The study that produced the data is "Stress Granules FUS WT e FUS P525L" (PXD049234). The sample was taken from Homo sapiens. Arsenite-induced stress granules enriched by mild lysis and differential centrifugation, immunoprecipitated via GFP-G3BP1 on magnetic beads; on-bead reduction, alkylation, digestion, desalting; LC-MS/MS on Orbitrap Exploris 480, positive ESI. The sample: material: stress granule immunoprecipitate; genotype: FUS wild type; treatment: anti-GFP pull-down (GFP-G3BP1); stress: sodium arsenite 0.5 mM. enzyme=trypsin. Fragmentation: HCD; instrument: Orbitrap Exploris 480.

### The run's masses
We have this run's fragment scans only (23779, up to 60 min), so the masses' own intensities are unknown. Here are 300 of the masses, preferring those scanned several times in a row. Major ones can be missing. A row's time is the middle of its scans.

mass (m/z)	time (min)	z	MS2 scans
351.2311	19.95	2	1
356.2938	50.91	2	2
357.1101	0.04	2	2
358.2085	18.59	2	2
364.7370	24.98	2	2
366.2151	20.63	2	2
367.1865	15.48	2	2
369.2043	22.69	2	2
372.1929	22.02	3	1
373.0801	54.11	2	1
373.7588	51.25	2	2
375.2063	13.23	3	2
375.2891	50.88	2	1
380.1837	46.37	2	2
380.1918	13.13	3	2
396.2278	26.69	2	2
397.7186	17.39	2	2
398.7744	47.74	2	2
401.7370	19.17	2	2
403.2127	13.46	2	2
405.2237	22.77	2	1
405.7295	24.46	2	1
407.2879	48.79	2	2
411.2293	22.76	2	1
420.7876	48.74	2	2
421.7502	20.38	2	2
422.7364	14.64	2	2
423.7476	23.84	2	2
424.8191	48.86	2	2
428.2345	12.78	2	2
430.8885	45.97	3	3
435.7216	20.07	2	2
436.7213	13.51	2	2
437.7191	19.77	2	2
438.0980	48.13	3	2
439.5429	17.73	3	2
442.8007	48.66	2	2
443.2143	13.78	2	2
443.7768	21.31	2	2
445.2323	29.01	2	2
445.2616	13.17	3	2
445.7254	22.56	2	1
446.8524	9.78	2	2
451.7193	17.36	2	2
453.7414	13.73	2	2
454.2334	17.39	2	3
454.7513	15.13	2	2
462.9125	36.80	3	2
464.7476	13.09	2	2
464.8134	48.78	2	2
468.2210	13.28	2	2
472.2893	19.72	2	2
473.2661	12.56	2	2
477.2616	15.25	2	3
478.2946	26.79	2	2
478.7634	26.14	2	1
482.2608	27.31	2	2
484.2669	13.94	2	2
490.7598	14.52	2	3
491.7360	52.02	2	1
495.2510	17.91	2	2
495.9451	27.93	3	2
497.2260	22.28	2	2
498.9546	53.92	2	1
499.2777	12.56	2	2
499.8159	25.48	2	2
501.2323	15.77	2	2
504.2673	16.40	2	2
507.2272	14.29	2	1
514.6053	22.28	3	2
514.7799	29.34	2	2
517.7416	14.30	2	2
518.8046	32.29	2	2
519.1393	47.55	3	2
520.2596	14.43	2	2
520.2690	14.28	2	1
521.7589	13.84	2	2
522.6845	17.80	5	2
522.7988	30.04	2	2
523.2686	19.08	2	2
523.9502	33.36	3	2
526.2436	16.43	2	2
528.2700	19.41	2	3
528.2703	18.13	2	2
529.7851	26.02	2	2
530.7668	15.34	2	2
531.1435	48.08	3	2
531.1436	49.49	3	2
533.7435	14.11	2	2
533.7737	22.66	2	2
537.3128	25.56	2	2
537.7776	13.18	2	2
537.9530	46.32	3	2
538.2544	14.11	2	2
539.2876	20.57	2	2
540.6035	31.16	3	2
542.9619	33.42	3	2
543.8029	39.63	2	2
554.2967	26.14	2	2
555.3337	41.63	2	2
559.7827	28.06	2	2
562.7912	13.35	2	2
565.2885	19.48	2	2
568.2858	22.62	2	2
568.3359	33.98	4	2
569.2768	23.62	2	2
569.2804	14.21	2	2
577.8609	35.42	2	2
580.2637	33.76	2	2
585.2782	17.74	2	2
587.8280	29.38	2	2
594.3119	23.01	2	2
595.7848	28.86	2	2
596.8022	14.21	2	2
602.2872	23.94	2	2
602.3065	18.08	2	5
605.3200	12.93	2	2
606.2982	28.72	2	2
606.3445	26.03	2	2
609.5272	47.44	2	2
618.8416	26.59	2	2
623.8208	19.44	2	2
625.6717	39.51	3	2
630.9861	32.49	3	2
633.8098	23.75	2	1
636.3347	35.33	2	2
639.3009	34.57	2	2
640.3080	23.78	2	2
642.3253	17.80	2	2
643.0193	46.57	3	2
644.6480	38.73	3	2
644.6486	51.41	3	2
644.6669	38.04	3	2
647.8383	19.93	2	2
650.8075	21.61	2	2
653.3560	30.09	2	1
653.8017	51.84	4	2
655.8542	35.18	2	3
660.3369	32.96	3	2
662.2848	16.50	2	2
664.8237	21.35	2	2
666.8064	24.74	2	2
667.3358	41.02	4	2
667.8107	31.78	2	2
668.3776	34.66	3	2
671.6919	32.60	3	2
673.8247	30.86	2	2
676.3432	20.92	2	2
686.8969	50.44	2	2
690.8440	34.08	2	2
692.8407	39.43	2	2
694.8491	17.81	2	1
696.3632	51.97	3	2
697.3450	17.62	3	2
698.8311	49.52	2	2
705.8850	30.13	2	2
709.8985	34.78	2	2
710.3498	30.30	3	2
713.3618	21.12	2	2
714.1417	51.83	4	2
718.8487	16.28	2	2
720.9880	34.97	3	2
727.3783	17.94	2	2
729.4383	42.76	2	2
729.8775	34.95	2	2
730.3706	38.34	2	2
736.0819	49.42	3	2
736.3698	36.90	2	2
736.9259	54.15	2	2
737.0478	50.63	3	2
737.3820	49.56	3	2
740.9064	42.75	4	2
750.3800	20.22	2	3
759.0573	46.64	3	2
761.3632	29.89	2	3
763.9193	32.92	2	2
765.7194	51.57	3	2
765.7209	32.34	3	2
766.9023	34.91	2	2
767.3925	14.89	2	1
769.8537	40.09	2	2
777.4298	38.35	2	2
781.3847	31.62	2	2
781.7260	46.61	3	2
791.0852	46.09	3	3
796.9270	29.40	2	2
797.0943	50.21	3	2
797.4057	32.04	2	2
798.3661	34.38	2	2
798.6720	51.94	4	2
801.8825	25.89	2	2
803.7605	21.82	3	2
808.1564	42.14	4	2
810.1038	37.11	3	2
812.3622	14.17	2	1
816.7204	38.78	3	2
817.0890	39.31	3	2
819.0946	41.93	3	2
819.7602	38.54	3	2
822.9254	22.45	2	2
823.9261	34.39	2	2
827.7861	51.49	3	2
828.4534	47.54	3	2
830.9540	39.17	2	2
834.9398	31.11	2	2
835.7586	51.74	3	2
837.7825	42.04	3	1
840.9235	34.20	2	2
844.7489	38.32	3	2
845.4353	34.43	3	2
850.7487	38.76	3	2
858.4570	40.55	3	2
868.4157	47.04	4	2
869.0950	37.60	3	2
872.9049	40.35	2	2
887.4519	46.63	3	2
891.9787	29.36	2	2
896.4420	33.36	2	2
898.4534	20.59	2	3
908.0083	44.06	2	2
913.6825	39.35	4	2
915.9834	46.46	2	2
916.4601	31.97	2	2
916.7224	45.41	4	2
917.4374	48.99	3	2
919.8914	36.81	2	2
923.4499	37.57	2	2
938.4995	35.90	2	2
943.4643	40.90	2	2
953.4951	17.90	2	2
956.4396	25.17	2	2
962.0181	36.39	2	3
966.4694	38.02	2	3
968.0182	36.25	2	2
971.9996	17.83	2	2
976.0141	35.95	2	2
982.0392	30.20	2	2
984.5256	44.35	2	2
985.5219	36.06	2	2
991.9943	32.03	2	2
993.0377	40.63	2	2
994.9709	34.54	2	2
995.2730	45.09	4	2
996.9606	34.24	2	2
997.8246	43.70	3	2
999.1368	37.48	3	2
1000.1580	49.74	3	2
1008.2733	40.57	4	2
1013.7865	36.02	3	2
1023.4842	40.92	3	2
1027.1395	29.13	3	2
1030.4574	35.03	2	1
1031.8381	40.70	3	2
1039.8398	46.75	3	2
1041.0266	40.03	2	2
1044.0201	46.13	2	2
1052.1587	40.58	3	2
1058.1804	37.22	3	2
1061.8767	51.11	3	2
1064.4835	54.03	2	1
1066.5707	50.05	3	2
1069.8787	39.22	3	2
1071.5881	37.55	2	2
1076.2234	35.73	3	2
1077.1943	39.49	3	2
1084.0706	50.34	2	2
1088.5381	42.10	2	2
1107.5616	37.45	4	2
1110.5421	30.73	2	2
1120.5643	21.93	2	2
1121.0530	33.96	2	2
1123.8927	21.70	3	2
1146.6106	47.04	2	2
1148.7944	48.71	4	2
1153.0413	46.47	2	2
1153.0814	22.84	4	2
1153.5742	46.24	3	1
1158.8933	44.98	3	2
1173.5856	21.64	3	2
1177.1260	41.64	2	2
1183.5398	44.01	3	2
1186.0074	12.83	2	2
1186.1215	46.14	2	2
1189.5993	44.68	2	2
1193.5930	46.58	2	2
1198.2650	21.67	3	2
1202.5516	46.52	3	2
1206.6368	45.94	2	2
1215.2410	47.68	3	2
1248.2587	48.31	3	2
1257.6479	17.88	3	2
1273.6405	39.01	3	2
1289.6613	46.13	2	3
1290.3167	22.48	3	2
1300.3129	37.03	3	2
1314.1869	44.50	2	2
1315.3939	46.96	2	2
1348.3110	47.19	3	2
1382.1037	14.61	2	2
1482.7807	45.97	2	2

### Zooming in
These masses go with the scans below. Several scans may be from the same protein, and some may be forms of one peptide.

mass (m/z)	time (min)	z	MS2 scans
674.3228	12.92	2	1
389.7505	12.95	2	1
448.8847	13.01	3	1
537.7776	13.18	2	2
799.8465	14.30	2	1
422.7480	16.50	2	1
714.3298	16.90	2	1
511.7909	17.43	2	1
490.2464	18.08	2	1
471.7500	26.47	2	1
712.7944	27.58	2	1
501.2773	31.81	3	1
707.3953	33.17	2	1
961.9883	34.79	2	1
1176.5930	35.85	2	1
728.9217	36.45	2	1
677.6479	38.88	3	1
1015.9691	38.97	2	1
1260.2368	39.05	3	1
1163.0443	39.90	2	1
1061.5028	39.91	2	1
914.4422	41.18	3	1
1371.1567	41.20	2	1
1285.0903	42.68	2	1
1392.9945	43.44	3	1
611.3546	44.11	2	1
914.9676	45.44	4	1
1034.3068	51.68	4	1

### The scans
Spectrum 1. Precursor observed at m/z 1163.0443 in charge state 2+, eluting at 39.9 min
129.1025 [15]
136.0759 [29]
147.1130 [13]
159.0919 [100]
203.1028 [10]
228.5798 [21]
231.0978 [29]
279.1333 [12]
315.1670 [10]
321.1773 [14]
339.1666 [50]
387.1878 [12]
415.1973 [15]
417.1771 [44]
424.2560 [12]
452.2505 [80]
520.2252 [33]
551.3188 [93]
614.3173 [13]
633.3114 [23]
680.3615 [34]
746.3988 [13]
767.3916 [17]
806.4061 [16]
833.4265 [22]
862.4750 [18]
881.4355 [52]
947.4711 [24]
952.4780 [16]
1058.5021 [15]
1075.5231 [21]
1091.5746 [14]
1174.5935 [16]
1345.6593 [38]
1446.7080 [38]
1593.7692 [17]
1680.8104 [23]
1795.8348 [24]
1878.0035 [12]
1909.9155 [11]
Labelled peaks: 147.1130 [y1 +K], 520.2252 [y4 +DEE], 633.3114 [y5 +L], 746.3988 [y6 +L], 833.4265 [y7 +S], 947.4711 [y8 +N], 1075.5231 [y9 +Q], 1174.5935 [y10 +V], 1345.6593 [y12 +GN], 1446.7080 [y13 +T], 1593.7692 [y14 +F], 1680.8104 [y15 +S], 1795.8348 [y16 +D], 231.0978 [b2 +TE], 417.1771 [b3 +W], 129.1025 [y1-H2O], 387.1878 [y3-H2O], 1058.5021 [y9-NH3], 203.1028 [a2], 315.1670 [internal NSL], 415.1973 [internal WLD], 159.0919 [imm. W]
Matches: {"TEWLDSFTGNVQNSLLDEEK": 0.99}

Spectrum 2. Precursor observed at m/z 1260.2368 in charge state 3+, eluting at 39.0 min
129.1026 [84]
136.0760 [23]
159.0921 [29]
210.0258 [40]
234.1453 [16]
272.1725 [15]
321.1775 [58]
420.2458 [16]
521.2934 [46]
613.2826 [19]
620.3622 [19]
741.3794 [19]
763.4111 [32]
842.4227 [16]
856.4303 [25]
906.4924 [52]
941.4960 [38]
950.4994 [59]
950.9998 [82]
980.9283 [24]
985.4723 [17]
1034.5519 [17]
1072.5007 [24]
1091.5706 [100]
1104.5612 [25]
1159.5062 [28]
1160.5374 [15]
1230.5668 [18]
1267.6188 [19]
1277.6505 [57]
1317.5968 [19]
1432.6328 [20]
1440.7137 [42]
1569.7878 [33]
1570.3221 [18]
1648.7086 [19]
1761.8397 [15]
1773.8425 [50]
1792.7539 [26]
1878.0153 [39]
Labelled peaks: 272.1725 [y2 +PR], 856.4303 [y10], 985.4723 [y11 +E], 1072.5007 [y12 +S], 1230.5668 [y14 +AS], 1317.5968 [y15 +S], 1432.6328 [y16 +D], 1648.7086 [y18 +SE], 1792.7539 [y20 +GS], 980.9283 [y22++ +PA], 763.4111 [b7], 1761.8397 [b14], 159.0921 [imm. W]
Matches: {"LLEQAHAPWLWDDWGPAGSSEDSASSESSGAGGPAPR": 0.90}

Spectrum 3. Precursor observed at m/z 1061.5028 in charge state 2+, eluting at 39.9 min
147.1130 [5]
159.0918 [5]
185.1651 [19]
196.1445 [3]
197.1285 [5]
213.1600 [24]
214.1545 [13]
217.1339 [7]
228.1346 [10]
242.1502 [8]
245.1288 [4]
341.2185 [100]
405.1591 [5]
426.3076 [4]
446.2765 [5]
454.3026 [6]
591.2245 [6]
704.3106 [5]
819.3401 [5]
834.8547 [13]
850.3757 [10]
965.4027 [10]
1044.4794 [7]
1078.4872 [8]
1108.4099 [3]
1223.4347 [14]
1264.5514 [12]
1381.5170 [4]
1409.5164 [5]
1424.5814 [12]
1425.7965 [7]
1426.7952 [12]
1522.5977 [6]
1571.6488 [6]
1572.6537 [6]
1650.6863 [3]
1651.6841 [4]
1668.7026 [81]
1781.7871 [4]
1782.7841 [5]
Labelled peaks: 147.1130 [y1 +K], 446.2765 [y3 +WI], 850.3757 [y6 +C(cam)ED], 965.4027 [y7 +D], 1078.4872 [y8 +I], 1264.5514 [y10 +GE], 1424.5814 [y11 +C(cam)], 1571.6488 [y12 +F], 1668.7026 [y13 +P], 834.8547 [y13++], 1781.7871 [y14 +I], 213.1600 [b2 +IV], 341.2185 [b3 +Q], 454.3026 [b4 +I], 1650.6863 [y13-H2O], 1651.6841 [y13-NH3], 185.1651 [a2], 426.3076 [a4], 214.1545 [internal QI-CO], 217.1339 [internal PF-CO], 228.1346 [internal VQ], 242.1502 [internal QI], 245.1288 [internal PF], 405.1591 [internal PFC(cam)], 591.2245 [internal PFC(cam)GE], 704.3106 [internal PFC(cam)GEI], 159.0918 [imm. W], 1572.6537 [y12 isotope], 1782.7841 [y14 isotope]
Matches: {"IVQIPFC(cam)GEIDC(cam)EDWIK": 0.99}

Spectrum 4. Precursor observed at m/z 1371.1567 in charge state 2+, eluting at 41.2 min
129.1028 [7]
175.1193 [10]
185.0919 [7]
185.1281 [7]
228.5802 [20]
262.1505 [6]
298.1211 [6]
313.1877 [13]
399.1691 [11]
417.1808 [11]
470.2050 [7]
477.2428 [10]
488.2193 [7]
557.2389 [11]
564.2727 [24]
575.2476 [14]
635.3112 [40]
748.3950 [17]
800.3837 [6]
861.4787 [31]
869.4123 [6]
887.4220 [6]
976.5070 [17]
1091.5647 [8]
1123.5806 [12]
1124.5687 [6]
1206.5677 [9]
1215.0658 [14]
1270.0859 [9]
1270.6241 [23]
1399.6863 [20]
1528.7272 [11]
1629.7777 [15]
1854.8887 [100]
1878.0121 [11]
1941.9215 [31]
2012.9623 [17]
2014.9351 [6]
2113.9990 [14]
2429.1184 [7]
Labelled peaks: 175.1193 [y1 +R], 262.1505 [y2 +S], 477.2428 [y4 +SQ], 564.2727 [y5 +S], 635.3112 [y6 +A], 748.3950 [y7 +I], 861.4787 [y8 +L], 976.5070 [y9 +D], 1123.5806 [y10 +F], 1399.6863 [y12 +EF], 1528.7272 [y13 +E], 1629.7777 [y14 +T], 1854.8887 [y16 +PQ], 1941.9215 [y17 +S], 2012.9623 [y18 +A], 2113.9990 [y19 +T], 2429.1184 [y22 +PSM], 1215.0658 [y22++], 185.1281 [b2 +IA], 313.1877 [b3 +Q], 887.4220 [b9], 1206.5677 [y22-NH3++], 1270.0859 [y23-H2O++], 869.4123 [b9-H2O], 185.0919 [internal PS], 417.1808 [internal PSMT], 488.2193 [internal PSMTA], 575.2476 [internal PSMTAS]
Matches: {"IAQPSMTASPQTEEFFDLIASSQSR": 0.99}

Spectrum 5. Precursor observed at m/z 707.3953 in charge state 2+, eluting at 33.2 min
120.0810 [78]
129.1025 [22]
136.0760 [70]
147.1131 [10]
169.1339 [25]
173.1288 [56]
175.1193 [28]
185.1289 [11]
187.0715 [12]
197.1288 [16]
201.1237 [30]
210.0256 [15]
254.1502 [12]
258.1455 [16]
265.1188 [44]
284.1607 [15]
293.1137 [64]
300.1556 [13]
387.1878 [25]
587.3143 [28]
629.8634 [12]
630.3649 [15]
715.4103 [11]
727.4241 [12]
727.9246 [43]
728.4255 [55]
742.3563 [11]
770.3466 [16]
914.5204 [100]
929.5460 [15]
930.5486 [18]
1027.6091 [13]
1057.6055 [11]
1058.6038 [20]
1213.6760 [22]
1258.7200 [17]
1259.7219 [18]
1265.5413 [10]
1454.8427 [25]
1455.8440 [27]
Labelled peaks: 147.1131 [y1 +K], 914.5204 [y8], 1027.6091 [y9 +I], 1213.6760 [y11 +GE], 201.1237 [b2 +SL], 258.1455 [b3 +G], 387.1878 [b4 +E], 129.1025 [y1-H2O], 173.1288 [a2], 300.1556 [internal LGE]
Matches: {"SLGEIPIVESEIK": 0.90}
Likely also present: YEIASVPVSLQTLKPVTDR [z=3] - 175.1193 [y1], 293.1137 [b2], 587.3143 [y5], 715.4103 [y6], 929.5460 [y8], 1057.6055 [y9]

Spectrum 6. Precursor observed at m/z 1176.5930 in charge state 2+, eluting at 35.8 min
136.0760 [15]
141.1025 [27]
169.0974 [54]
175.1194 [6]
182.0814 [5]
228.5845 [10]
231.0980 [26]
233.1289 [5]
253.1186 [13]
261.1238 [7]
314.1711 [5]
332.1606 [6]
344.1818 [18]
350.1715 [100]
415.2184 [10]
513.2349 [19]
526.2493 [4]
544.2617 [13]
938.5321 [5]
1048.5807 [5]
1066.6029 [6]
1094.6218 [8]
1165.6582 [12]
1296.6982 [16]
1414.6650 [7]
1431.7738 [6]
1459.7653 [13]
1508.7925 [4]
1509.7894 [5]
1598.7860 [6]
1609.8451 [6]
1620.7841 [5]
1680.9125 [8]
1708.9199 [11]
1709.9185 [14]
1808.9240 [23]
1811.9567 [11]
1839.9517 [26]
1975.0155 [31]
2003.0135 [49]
Labelled peaks: 182.0814 [y1 +Y], 253.1186 [y2 +A], 350.1715 [y3 +P], 513.2349 [y4 +Y], 1414.6650 [y12], 1598.7860 [y14 +AI], 1808.9240 [y16 +PI], 231.0980 [b2 +TE], 344.1818 [b3 +L], 415.2184 [b4 +A], 544.2617 [b5 +E], 1094.6218 [b10], 1508.7925 [b14], 1609.8451 [b15 +T], 1708.9199 [b16 +V], 1839.9517 [b17 +M], 2003.0135 [b18 +Y], 332.1606 [y3-H2O], 526.2493 [b5-H2O], 1680.9125 [a16], 1811.9567 [a17], 1975.0155 [a18], 141.1025 [internal PA-CO], 169.0974 [internal PA], 233.1289 [internal YP-CO], 261.1238 [internal YP], 314.1711 [internal ELA], 136.0760 [imm. Y], 1509.7894 [b14 isotope], 1709.9185 [b16 isotope]
Matches: {"TELAEPIAIRPTSETVMYPAY": 0.99}

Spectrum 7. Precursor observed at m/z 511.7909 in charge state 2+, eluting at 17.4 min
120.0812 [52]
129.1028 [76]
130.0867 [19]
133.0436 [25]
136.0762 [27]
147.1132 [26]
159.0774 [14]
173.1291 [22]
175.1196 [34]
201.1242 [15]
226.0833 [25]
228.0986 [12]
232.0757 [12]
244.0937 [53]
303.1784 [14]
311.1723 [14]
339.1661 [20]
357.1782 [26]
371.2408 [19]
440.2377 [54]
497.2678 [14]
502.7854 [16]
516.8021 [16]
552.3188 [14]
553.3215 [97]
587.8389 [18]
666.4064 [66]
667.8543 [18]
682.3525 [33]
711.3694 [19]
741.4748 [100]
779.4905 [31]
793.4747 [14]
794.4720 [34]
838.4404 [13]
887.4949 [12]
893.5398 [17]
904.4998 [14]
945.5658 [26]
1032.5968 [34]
Labelled peaks: 175.1196 [y1 +R], 303.1784 [y2 +Q], 440.2377 [y3 +H], 553.3215 [y4 +I], 666.4064 [y5 +I], 779.4905 [y6 +L], 893.5398 [y7 +N], 244.0937 [b2 +EN], 357.1782 [b3 +L], 226.0833 [b2-H2O], 339.1661 [b3-H2O], 502.7854 [p-H2O++]
Matches: {"ENLIIHQR": 0.99}

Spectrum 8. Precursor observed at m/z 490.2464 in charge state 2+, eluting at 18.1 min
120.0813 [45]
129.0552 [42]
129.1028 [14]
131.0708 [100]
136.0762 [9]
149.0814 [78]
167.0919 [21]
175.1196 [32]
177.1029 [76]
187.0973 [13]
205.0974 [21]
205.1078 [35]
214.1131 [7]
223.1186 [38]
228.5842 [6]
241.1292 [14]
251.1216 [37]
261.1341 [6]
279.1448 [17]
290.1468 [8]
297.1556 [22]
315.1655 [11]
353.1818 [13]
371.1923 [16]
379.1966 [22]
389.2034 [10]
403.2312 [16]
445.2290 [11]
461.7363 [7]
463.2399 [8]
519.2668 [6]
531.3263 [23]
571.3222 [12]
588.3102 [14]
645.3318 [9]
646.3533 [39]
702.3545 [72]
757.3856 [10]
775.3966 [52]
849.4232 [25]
Labelled peaks: 175.1196 [y1 +R], 290.1468 [y2 +D], 403.2312 [y3 +L], 531.3263 [y4 +K], 646.3533 [y5 +D], 775.3966 [y6 +E], 461.7363 [y7++ +F], 205.0974 [b2 +GF], 315.1655 [y5-NH3++], 757.3856 [y6-H2O], 379.1966 [y6-H2O++], 177.1029 [a2], 120.0813 [imm. F]
Matches: {"GFEDKLDR": 0.99}

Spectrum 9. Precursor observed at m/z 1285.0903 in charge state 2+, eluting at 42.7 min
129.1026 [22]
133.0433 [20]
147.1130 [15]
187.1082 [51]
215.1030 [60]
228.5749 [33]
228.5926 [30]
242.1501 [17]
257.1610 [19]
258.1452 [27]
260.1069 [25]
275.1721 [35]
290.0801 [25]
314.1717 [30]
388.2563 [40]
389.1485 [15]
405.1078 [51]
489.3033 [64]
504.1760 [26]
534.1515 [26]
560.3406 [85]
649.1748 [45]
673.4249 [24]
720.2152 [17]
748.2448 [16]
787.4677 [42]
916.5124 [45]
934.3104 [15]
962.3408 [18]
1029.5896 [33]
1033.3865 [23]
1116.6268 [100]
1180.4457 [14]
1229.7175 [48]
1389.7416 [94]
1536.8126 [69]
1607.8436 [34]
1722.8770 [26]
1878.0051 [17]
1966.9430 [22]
Labelled peaks: 147.1130 [y1 +K], 275.1721 [y2 +Q], 388.2563 [y3 +L], 489.3033 [y4 +T], 560.3406 [y5 +A], 673.4249 [y6 +I], 787.4677 [y7 +N], 916.5124 [y8 +E], 1029.5896 [y9 +L], 1116.6268 [y10 +S], 1229.7175 [y11 +L], 1389.7416 [y12 +C(cam)], 1536.8126 [y13 +F], 1607.8436 [y14 +A], 1722.8770 [y15 +D], 1966.9430 [y17 +DE], 215.1030 [b2 +DV], 314.1717 [b3 +V], 962.3408 [b8], 1033.3865 [b9 +A], 1180.4457 [b10 +F], 129.1026 [y1-H2O], 257.1610 [y2-H2O], 258.1452 [y2-NH3], 187.1082 [a2], 242.1501 [internal LQ], 260.1069 [internal VC(cam)], 290.0801 [internal C(cam)E], 389.1485 [internal VC(cam)E], 405.1078 [internal C(cam)ED], 504.1760 [internal VC(cam)ED], 534.1515 [internal C(cam)EDE], 133.0433 [imm. C(cam)]
Matches: {"DVVC(cam)EDEDAFC(cam)LSLENIATLQK": 0.99}

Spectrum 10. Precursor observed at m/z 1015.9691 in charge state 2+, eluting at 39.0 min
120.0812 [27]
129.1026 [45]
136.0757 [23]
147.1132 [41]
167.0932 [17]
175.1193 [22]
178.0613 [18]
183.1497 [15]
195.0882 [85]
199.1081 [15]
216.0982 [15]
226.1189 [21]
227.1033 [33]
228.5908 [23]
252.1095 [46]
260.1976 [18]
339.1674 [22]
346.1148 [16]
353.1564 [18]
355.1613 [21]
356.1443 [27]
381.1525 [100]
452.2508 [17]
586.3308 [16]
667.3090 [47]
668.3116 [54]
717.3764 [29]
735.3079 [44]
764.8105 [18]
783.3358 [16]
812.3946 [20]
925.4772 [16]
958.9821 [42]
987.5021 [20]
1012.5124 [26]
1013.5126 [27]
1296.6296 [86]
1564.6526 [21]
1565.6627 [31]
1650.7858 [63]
Labelled peaks: 147.1132 [y1 +K], 260.1976 [y2 +I], 1296.6296 [y11], 1650.7858 [y14 +PQE], 195.0882 [b2 +GH], 252.1095 [b3 +G], 381.1525 [b4 +E], 735.3079 [b7 +PQE], 129.1026 [y1-H2O], 167.0932 [a2], 353.1564 [a4], 199.1081 [internal EP-CO], 226.1189 [internal PQ], 227.1033 [internal EP], 355.1613 [internal EPQ], 120.0812 [imm. F]
Matches: {"GHGEPQEPGDDFFNMLIK": 0.90}

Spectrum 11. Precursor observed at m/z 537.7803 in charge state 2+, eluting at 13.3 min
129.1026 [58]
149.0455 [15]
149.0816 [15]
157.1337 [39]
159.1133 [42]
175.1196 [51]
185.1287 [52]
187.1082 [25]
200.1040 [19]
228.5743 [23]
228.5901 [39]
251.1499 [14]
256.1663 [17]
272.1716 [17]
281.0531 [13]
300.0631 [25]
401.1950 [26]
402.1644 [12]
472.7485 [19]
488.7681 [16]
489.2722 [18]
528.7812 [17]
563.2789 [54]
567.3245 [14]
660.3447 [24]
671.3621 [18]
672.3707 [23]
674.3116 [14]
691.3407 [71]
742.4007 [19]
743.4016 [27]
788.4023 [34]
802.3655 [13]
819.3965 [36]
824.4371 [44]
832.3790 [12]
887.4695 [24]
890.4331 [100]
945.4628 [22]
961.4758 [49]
Labelled peaks: 175.1196 [y1 +R], 563.2789 [y5], 691.3407 [y6 +Q], 819.3965 [y7 +Q], 890.4331 [y8 +A], 961.4758 [y9 +A], 185.1287 [b2 +IA], 256.1663 [b3 +A], 674.3116 [y6-NH3], 802.3655 [y7-NH3], 401.1950 [y7-H2O++], 157.1337 [a2], 528.7812 [p-H2O++], 200.1040 [internal AQ]
Matches: {"IAAQQSETAR": 0.99}

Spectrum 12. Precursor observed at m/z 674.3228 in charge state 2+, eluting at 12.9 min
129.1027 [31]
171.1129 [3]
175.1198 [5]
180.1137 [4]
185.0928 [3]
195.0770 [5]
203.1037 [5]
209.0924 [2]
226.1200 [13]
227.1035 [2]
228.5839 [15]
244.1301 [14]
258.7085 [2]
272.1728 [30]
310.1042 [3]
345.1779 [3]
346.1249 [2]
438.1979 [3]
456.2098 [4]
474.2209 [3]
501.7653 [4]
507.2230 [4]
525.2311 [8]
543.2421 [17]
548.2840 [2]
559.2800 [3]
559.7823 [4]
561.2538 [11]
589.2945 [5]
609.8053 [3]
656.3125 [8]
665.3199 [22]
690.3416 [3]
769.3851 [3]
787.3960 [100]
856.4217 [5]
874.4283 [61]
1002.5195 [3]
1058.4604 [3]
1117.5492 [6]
Labelled peaks: 175.1198 [y1 +R], 272.1728 [y2 +P], 589.2945 [y5 +STE], 690.3416 [y6 +T], 787.3960 [y7 +P], 874.4283 [y8 +S], 1002.5195 [y9 +K], 501.7653 [y9++], 1117.5492 [y10 +D], 559.2800 [y10++], 609.8053 [y11++ +T], 346.1249 [b3 +ETD], 474.2209 [b4 +K], 561.2538 [b5 +S], 769.3851 [y7-H2O], 856.4217 [y8-H2O], 456.2098 [b4-H2O], 543.2421 [b5-H2O], 1058.4604 [b10-H2O], 203.1037 [a2], 665.3199 [p-H2O++], 185.0928 [internal SP], 209.0924 [internal EP-H2O], 227.1035 [internal EP], 244.1301 [internal DK], 345.1779 [internal TDK], 559.7823 [y10++ isotope]
Matches: {"ETDKSPTSTEPR": 0.99}

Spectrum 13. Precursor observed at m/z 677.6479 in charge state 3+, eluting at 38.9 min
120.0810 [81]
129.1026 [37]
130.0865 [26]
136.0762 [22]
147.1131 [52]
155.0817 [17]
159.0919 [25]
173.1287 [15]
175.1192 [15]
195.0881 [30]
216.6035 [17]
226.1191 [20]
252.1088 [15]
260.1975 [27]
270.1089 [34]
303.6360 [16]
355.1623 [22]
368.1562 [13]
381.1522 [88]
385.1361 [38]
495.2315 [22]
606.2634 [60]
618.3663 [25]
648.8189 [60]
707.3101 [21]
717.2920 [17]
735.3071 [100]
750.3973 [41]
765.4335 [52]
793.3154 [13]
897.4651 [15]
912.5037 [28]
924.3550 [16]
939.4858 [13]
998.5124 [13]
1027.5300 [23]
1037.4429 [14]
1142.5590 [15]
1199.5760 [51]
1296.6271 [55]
The same neutral mass as scan 10, in a different charge state and at about the same time. Recurring here: scan 10's b2, b3, b4, b7, y1, y2 and y11.
Labelled peaks: 147.1131 [y1 +K], 260.1975 [y2 +I], 618.3663 [y5 +NML], 765.4335 [y6 +F], 912.5037 [y7 +F], 1027.5300 [y8 +D], 1142.5590 [y9 +D], 1199.5760 [y10 +G], 1296.6271 [y11 +P], 648.8189 [y11++], 195.0881 [b2 +GH], 252.1088 [b3 +G], 381.1522 [b4 +E], 606.2634 [b6 +PQ], 303.6360 [b6++], 735.3071 [b7 +E], 368.1562 [b7++], 129.1026 [y1-H2O], 130.0865 [y1-NH3], 717.2920 [b7-H2O], 707.3101 [a7], 155.0817 [internal PG], 226.1191 [internal PQ], 270.1089 [internal PGD], 355.1623 [internal EPQ], 385.1361 [internal PGDD], 120.0810 [imm. F]
Matches: {"GHGEPQEPGDDFFNMLIK": 0.99}

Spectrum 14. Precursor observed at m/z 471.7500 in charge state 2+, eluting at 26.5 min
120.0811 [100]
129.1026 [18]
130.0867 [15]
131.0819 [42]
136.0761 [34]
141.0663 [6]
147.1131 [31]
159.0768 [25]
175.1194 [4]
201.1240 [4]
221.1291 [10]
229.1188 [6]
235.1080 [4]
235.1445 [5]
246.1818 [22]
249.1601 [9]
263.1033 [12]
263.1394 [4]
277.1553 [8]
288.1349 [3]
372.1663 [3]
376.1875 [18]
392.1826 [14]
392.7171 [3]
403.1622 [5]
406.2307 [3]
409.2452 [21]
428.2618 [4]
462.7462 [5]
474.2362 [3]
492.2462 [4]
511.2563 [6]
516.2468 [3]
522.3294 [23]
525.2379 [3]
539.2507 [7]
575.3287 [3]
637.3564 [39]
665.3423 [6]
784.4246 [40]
Labelled peaks: 147.1131 [y1 +K], 246.1818 [y2 +V], 409.2452 [y3 +Y], 522.3294 [y4 +I], 637.3564 [y5 +D], 784.4246 [y6 +F], 392.7171 [y6++], 159.0768 [b2 +GT], 129.1026 [y1-H2O], 130.0867 [y1-NH3], 141.0663 [b2-H2O], 288.1349 [b3-H2O], 403.1622 [b4-H2O], 516.2468 [b5-H2O], 131.0819 [a2], 462.7462 [p-H2O++], 201.1240 [internal DI-CO], 229.1188 [internal DI], 235.1080 [internal FD-CO], 235.1445 [internal YV-CO], 249.1601 [internal IY-CO], 263.1033 [internal FD], 263.1394 [internal YV], 277.1553 [internal IY], 376.1875 [internal FDI], 392.1826 [internal DIY], 539.2507 [internal FDIY], 120.0811 [imm. F], 136.0761 [imm. Y]
Matches: {"GTFDIYVK": 0.99}

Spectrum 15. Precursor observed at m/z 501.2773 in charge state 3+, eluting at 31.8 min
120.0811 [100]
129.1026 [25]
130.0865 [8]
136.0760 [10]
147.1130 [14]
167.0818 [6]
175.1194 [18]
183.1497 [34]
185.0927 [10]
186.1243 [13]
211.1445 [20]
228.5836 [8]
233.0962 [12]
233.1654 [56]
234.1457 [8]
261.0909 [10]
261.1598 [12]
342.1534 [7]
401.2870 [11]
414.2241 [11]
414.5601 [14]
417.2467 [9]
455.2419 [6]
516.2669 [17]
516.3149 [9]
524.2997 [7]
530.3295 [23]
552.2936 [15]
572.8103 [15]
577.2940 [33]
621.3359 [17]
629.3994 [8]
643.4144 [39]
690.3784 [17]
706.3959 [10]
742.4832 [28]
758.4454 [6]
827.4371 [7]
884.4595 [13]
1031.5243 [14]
Labelled peaks: 147.1130 [y1 +K], 234.1457 [y2 +S], 577.2940 [y6], 690.3784 [y7 +I], 827.4371 [y8 +H], 414.2241 [y8++], 884.4595 [y9 +G], 1031.5243 [y10 +F], 516.2669 [y10++], 572.8103 [y11++ +L], 621.3359 [y12++ +P], 414.5601 [y12+++], 261.1598 [b2 +FL], 129.1026 [y1-H2O], 130.0865 [y1-NH3], 233.1654 [a2], 183.1497 [internal LP-CO], 211.1445 [internal LP], 342.1534 [internal FGH], 455.2419 [internal LFGH], 552.2936 [internal PLFGH], 120.0811 [imm. F]
Matches: {"FLPLFGHIGGTQSK": 0.99}

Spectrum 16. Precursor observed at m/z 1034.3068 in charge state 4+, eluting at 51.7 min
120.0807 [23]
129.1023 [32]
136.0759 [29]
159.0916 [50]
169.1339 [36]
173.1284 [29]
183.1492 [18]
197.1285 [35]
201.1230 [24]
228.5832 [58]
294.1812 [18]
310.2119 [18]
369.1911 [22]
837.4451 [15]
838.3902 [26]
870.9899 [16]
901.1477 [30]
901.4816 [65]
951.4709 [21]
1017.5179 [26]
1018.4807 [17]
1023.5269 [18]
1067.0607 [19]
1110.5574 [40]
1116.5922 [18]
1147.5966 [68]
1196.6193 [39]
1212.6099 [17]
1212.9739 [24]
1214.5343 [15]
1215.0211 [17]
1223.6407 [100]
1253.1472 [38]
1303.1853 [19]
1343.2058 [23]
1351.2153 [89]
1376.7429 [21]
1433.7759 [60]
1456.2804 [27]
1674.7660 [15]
Labelled peaks: 294.1812 [y2 +FK], 838.3902 [y7], 951.4709 [y8 +L], 1147.5966 [y10 +PV], 1376.7429 [y12 +TK], 1067.0607 [y18++], 1116.5922 [y19++ +V], 1196.6193 [y20++ +C(cam)], 1253.1472 [y21++ +I], 1351.2153 [y23++ +PV], 901.1477 [y23+++], 1456.2804 [y25++ +PI], 201.1230 [b2 +VT], 1110.5574 [b10], 1223.6407 [b11 +L], 1433.7759 [b13 +PI], 129.1023 [y1-H2O], 369.1911 [b3-H2O], 173.1284 [a2], 169.1339 [internal PV-CO], 197.1285 [internal PV], 310.2119 [internal IPV], 120.0807 [imm. F], 136.0759 [imm. Y], 159.0916 [imm. W], 901.4816 [y23+++ isotope]
Matches: {"VTWLAETTHALPIPVIC(cam)VTYEHLITKPVLGKDEDFK": 0.90}

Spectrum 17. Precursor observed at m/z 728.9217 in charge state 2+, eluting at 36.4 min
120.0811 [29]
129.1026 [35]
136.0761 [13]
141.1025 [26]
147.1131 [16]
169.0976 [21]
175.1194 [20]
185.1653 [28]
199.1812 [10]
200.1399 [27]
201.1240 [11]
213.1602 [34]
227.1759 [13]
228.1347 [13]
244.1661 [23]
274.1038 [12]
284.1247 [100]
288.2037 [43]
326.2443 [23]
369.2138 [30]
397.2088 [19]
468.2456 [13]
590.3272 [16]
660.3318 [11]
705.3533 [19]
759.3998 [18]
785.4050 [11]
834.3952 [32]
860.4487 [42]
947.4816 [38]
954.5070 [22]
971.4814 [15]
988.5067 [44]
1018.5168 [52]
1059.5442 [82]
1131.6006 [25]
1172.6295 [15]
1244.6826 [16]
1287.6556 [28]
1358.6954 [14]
Labelled peaks: 175.1194 [y1 +R], 590.3272 [y6], 705.3533 [y7 +D], 834.3952 [y8 +E], 947.4816 [y9 +L], 1018.5168 [y10 +A], 1131.6006 [y11 +L], 1244.6826 [y12 +L], 213.1602 [b2 +LV], 326.2443 [b3 +L], 185.1653 [a2]
Matches: {"LVLLALEDGSALSR": 0.99}

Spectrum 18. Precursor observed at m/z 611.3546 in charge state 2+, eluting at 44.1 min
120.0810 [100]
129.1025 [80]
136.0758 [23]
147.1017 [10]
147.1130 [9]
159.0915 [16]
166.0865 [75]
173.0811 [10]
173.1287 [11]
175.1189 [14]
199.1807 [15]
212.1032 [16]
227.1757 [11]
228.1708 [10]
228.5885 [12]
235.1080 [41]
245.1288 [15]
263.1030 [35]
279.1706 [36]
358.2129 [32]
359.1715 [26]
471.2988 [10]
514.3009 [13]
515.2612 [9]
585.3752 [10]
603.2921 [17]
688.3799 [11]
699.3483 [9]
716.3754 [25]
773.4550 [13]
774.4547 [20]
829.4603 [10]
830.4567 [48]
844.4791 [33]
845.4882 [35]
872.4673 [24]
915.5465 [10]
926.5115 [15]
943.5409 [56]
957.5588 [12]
Labelled peaks: 166.0865 [y1 +F], 279.1706 [y2 +L], 228.1708 [b2 +VK], 830.4567 [b7], 943.5409 [b8 +L], 926.5115 [b8-NH3], 915.5465 [a8], 358.2129 [internal PFL], 359.1715 [internal PNF], 471.2988 [internal PFLL], 603.2921 [internal PNFPF], 716.3754 [internal PNFPFL], 120.0810 [imm. F]
Matches: {"VKPNFPFLLF": 0.75}

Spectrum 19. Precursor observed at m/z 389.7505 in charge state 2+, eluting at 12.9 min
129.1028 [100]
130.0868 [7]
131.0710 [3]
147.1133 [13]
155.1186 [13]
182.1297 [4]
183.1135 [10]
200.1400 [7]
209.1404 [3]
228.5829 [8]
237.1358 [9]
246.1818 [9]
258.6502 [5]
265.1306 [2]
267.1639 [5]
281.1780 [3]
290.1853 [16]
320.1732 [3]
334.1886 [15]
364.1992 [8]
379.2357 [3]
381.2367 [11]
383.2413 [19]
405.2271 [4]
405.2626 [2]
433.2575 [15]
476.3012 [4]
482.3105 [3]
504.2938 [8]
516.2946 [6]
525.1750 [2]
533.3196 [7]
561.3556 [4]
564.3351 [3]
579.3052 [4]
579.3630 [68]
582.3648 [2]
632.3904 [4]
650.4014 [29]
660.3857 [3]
Labelled peaks: 147.1133 [y1 +K], 246.1818 [y2 +V], 383.2413 [y3 +H], 482.3105 [y4 +V], 579.3630 [y5 +P], 290.1853 [y5++], 650.4014 [y6 +A], 200.1400 [b2 +KA], 533.3196 [b5 +PVH], 267.1639 [b5++], 632.3904 [b6 +V], 129.1028 [y1-H2O], 130.0868 [y1-NH3], 182.1297 [b2-H2O], 183.1135 [b2-NH3], 379.2357 [b4-NH3], 516.2946 [b5-NH3], 258.6502 [b5-NH3++], 381.2367 [p-NH3++], 209.1404 [internal VH-CO], 237.1358 [internal VH], 334.1886 [internal PVH], 405.2271 [internal APVH], 433.2575 [internal PVHV]
Matches: {"KAPVHVK": 0.99}

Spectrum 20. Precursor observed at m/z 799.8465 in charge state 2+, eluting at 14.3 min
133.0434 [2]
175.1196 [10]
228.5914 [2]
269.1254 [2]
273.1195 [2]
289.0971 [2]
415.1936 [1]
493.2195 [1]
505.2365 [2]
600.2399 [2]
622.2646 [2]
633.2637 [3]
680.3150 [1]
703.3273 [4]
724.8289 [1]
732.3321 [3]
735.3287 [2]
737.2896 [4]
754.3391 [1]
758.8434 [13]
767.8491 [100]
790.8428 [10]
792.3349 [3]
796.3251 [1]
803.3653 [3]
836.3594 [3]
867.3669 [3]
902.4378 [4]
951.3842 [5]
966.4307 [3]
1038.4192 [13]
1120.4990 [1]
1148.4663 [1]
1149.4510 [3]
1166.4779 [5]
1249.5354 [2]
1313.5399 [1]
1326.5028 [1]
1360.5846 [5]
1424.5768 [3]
Labelled peaks: no assignments
Matches: no reliable match

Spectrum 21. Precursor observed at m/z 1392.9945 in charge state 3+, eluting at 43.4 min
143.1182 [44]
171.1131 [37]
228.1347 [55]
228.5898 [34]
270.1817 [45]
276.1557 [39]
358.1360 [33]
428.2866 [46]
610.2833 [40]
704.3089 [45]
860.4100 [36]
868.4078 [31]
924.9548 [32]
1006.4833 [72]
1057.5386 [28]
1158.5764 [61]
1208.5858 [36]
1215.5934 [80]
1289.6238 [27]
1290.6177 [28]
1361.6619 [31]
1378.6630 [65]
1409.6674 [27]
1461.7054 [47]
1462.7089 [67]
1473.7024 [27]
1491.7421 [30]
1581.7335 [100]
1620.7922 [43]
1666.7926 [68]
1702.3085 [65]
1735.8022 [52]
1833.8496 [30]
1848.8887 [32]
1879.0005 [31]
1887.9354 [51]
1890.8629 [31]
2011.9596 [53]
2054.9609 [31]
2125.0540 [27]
Labelled peaks: 276.1557 [y2 +EK], 704.3089 [y6], 860.4100 [y7 +R], 1158.5764 [y10 +GLQ], 1215.5934 [y11 +G], 1378.6630 [y12 +Y], 1491.7421 [y13 +L], 1620.7922 [y14 +E], 1735.8022 [y15 +D], 868.4078 [y15++], 1848.8887 [y16 +I], 924.9548 [y16++], 2011.9596 [y17 +Y], 1006.4833 [y17++], 2125.0540 [y18 +I], 1208.5858 [y20++ +YQ], 1473.7024 [y24++], 1581.7335 [y26++ +SE], 1666.7926 [y28++ +GI], 1702.3085 [y29++ +A], 171.1131 [b2 +GL], 270.1817 [b3 +V], 610.2833 [b6-NH3], 143.1182 [a2], 228.1347 [internal VQ], 358.1360 [internal QND]
Matches: {"GLVQNDFAGISEEQC(cam)LYQIYIDELYGGLQRPSEDEK": 0.99}

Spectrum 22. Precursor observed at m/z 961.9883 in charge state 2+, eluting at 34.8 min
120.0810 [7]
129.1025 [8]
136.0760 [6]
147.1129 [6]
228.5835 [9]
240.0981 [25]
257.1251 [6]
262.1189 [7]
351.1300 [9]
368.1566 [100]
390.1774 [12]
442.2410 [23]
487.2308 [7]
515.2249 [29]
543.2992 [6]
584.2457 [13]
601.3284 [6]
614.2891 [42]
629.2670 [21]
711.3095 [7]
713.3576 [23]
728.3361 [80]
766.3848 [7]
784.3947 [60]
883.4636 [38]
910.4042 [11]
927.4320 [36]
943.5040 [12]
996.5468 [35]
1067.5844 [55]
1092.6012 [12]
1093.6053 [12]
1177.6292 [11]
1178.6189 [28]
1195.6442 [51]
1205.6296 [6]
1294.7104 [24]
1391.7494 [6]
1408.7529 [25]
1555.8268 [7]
Labelled peaks: 147.1129 [y1 +K], 442.2410 [y4 +HAS], 614.2891 [y6 +GD], 713.3576 [y7 +V], 784.3947 [y8 +A], 883.4636 [y9 +V], 996.5468 [y10 +L], 1067.5844 [y11 +A], 1195.6442 [y12 +Q], 1294.7104 [y13 +V], 1408.7529 [y14 +N], 1555.8268 [y15 +F], 240.0981 [b2 +(pyro)-QQ], 368.1566 [b3 +Q], 515.2249 [b4 +F], 629.2670 [b5 +N], 728.3361 [b6 +V], 927.4320 [b8 +QA], 129.1025 [y1-H2O], 766.3848 [y8-H2O], 1177.6292 [y12-H2O], 1178.6189 [y12-NH3], 351.1300 [b3-NH3], 711.3095 [b6-NH3], 910.4042 [b8-NH3], 487.2308 [a4], 257.1251 [internal QQ], 262.1189 [internal FN], 390.1774 [internal QFN], 120.0810 [imm. F]
Matches: {"(pyro)-QQQFNVQALVAVGDHASK": 0.99}

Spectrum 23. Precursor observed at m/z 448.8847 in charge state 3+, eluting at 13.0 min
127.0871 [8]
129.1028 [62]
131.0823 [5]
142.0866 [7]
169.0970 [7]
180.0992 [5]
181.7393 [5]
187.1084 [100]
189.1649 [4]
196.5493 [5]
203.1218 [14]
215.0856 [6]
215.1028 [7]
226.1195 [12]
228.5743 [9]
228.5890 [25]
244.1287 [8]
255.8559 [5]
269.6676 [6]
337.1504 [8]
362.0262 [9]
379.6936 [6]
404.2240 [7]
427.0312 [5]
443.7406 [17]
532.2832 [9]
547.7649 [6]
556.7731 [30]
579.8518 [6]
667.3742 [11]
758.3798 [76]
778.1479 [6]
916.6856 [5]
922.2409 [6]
Labelled peaks: 404.2240 [y3 +QTR], 532.2832 [y4 +Q], 758.3798 [y6 +PE], 379.6936 [y6++], 443.7406 [y7++ +K], 215.1028 [b2 +DV], 556.7731 [y9-H2O++], 187.1084 [a2], 244.1287 [internal DK]
Matches: {"DVEDKPEQQTR": 0.99}

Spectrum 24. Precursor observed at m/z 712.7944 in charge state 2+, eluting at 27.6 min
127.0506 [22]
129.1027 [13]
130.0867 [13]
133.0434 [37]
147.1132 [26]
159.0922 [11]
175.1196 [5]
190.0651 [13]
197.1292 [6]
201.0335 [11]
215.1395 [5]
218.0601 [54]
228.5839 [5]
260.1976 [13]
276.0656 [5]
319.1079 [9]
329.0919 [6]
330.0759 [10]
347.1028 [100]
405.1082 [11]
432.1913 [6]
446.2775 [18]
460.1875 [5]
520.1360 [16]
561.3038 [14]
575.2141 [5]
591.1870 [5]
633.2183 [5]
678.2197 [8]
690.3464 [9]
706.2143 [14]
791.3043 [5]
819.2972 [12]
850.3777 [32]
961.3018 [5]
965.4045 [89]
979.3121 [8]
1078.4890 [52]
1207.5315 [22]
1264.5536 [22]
Relative to scan 3, this peptide measures about 697.42 Da lighter. Recurring here: scan 3's y1, y3, y6, y7, y8 and y10.
Labelled peaks: 147.1132 [y1 +K], 260.1976 [y2 +I], 446.2775 [y3 +W], 561.3038 [y4 +D], 690.3464 [y5 +E], 850.3777 [y6 +C(cam)], 965.4045 [y7 +D], 1078.4890 [y8 +I], 1207.5315 [y9 +E], 1264.5536 [y10 +G], 218.0601 [b2 +C(cam)G], 347.1028 [b3 +E], 460.1875 [b4 +I], 575.2141 [b5 +D], 979.3121 [b8 +C(cam)ED], 129.1027 [y1-H2O], 130.0867 [y1-NH3], 329.0919 [b3-H2O], 961.3018 [b8-H2O], 133.0434 [a1], 190.0651 [a2], 319.1079 [a3], 432.1913 [a4], 276.0656 [internal DC(cam)], 405.1082 [internal DC(cam)E], 520.1360 [internal DC(cam)ED], 591.1870 [internal C(cam)EDW], 159.0922 [imm. W]
Matches: {"C(cam)GEIDC(cam)EDWIK": 0.99}

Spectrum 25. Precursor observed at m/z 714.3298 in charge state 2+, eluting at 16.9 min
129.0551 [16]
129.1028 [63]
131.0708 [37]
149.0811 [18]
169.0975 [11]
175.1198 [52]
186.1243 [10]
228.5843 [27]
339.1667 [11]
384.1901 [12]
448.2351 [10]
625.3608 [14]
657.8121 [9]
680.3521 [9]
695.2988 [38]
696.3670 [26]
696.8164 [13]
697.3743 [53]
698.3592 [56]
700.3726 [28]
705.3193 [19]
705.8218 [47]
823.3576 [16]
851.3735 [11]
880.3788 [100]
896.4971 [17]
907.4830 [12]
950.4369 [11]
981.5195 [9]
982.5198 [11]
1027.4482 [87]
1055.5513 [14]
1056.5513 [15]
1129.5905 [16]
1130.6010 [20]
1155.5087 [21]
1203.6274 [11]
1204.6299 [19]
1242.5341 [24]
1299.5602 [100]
Labelled peaks: 175.1198 [y1 +R], 448.2351 [y3 +C(cam)L], 695.2988 [y5 +SC(cam)], 823.3576 [y6 +Q], 880.3788 [y7 +G], 1027.4482 [y8 +F], 1155.5087 [y9 +Q], 1242.5341 [y10 +S], 1299.5602 [y11 +G], 186.1243 [b2 +KG], 169.0975 [b2-NH3], 384.1901 [b4-NH3], 705.8218 [p-NH3++]
Matches: {"KGSQFGQSC(cam)C(cam)LR": 0.99}

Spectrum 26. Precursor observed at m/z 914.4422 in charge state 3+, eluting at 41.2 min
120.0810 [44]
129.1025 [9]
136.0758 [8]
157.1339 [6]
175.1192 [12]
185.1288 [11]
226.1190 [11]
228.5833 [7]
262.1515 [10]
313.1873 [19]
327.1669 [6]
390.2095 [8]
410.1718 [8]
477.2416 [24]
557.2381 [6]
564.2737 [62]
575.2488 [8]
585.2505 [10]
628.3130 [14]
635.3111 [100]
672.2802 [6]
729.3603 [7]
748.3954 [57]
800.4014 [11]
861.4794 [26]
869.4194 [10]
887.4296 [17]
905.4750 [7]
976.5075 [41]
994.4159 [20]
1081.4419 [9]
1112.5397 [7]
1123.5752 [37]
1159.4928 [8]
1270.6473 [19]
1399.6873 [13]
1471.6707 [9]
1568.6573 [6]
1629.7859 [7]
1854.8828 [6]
The same neutral mass as scan 4, at another charge and at about the same time. The peaks in common include that scan's y6, y7, y8, y9, y10, y12, y14 and y16.
Labelled peaks: 175.1192 [y1 +R], 262.1515 [y2 +S], 390.2095 [y3 +Q], 477.2416 [y4 +S], 564.2737 [y5 +S], 635.3111 [y6 +A], 748.3954 [y7 +I], 861.4794 [y8 +L], 976.5075 [y9 +D], 1123.5752 [y10 +F], 1270.6473 [y11 +F], 1399.6873 [y12 +E], 1629.7859 [y14 +TE], 1854.8828 [y16 +PQ], 185.1288 [b2 +IA], 313.1873 [b3 +Q], 628.3130 [b6 +PSM], 729.3603 [b7 +T], 800.4014 [b8 +A], 887.4296 [b9 +S], 1112.5397 [b11 +PQ], 1471.6707 [b14 +TEE], 869.4194 [b9-H2O], 157.1339 [a2], 226.1190 [internal QP], 327.1669 [internal PQT], 410.1718 [internal FFD], 575.2488 [internal PSMTAS], 585.2505 [internal PQTEE], 120.0810 [imm. F]
Matches: {"IAQPSMTASPQTEEFFDLIASSQSR": 0.99}

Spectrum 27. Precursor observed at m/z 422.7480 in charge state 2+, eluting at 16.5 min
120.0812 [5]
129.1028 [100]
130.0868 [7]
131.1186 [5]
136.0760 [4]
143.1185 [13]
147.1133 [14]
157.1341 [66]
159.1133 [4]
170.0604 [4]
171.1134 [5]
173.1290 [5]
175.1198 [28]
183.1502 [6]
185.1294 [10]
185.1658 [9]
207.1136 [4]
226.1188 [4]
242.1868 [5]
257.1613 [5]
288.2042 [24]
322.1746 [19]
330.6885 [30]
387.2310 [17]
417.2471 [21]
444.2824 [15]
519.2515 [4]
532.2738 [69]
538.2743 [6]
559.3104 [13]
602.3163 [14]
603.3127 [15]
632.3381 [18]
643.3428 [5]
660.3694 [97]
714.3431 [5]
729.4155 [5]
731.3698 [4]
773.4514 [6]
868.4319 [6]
Labelled peaks: 175.1198 [y1 +R], 288.2042 [y2 +L], 417.2471 [y3 +E], 532.2738 [y4 +D], 660.3694 [y5 +K], 330.6885 [y5++], 773.4514 [y6 +L], 387.2310 [y6++], 185.1294 [b2 +AL], 643.3428 [y5-NH3], 322.1746 [y5-NH3++], 157.1341 [a2], 242.1868 [internal LK]
Matches: {"ALKDELR": 0.99}

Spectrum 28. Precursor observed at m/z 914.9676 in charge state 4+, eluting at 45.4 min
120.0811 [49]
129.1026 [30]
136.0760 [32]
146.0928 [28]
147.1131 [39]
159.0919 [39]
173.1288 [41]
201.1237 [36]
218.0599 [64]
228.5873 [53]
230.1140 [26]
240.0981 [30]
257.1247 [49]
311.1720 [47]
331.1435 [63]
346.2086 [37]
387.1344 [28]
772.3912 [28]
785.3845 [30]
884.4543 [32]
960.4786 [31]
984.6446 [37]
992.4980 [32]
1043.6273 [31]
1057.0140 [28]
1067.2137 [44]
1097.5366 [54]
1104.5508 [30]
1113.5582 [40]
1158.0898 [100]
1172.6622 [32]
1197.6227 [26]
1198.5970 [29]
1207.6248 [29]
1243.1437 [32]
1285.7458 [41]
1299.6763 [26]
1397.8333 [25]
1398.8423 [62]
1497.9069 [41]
Labelled peaks: 147.1131 [y1 +K], 960.4786 [y8], 1097.5366 [y9 +H], 1158.0898 [y20++], 772.3912 [y20+++], 1207.6248 [y21++ +V], 1243.1437 [y22++ +A], 1299.6763 [y23++ +L], 201.1237 [b2 +VT], 129.1026 [y1-H2O], 311.1720 [b3-H2O], 173.1288 [a2], 257.1247 [internal NAA], 387.1344 [internal PC(cam)E], 159.0919 [imm. W]
Matches: {"VTQQPC(cam)ETLLAVPHTAEEVEILVHNAAEELWK selected as M+2": 0.90}

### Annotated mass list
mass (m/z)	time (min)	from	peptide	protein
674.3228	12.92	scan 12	ETDKSPTSTEPR	CCSAP
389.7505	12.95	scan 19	KAPVHVK	EPRS1
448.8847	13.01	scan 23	DVEDKPEQQTR	CCSAP
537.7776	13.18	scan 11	IAAQQSETAR	CEP350
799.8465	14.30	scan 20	unlabelled	-
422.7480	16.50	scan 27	ALKDELR	CEP350
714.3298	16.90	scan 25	KGSQFGQSC(cam)C(cam)LR	EPRS1
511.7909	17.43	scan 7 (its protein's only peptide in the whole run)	ENLIIHQR	ZNF260 (rests on one peptide)
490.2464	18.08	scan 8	GFEDKLDR	CEP350
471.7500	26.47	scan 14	GTFDIYVK	PRKAR2B
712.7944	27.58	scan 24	C(cam)GEIDC(cam)EDWIK	EPRS1
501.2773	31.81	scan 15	FLPLFGHIGGTQSK	CEP350
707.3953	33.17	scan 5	SLGEIPIVESEIK	COPB1
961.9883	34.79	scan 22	(pyro)-QQQFNVQALVAVGDHASK	DARS1
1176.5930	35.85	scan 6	TELAEPIAIRPTSETVMYPAY	EPRS1
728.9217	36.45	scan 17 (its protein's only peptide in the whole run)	LVLLALEDGSALSR	RC3H2 (or a close relative) (rests on one peptide)
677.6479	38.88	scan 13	GHGEPQEPGDDFFNMLIK	GPSM1
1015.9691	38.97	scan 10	GHGEPQEPGDDFFNMLIK	GPSM1
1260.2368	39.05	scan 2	LLEQAHAPWLWDDWGPAGSSEDSASSESSGAGGPAPR	CCSAP
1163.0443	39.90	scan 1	TEWLDSFTGNVQNSLLDEEK	CEP350
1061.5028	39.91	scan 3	IVQIPFC(cam)GEIDC(cam)EDWIK	EPRS1
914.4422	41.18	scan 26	IAQPSMTASPQTEEFFDLIASSQSR	GPSM1
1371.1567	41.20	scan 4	IAQPSMTASPQTEEFFDLIASSQSR	GPSM1
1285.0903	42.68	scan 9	DVVC(cam)EDEDAFC(cam)LSLENIATLQK	PRC1
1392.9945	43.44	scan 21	GLVQNDFAGISEEQC(cam)LYQIYIDELYGGLQRPSEDEK	CLASRP
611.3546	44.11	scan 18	VKPNFPFLLF (uncertain)	GPATCH8, if the peptide is right
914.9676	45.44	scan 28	VTQQPC(cam)ETLLAVPHTAEEVEILVHNAAEELWK selected as M+2	CEP350
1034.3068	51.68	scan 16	VTWLAETTHALPIPVIC(cam)VTYEHLITKPVLGKDEDFK	EPRS1

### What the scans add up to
- Scans 1, 8, 11, 15, 27 and 28: 6 peptides of Centrosome-associated protein 350 (CEP350, Q5VT06). These scans cover residues 1038-1051, 1079-1086, 1182-1201, 1434-1443, 2056-2062 and 2905-2936 of its 3117 residues.
- Scans 2, 12 and 23: 3 peptides of Centriole, cilia and spindle-associated protein (CCSAP, Q6IQ19). These scans cover residues 39-75, 128-138 and 141-152 of its 270 residues.
- Scans 3, 6, 16, 19, 24 and 25: 6 peptides of Bifunctional glutamate/proline--tRNA ligase (EPRS1, P07814). These scans cover residues 142-148, 328-339, 607-642, 1110-1130 and 1442-1458 of its 1512 residues.
- Scans 4, 10, 13 and 26: 2 peptides of G-protein-signaling modulator 1 (GPSM1, Q86YR5). These scans cover residues 537-561 and 588-605 of its 675 residues.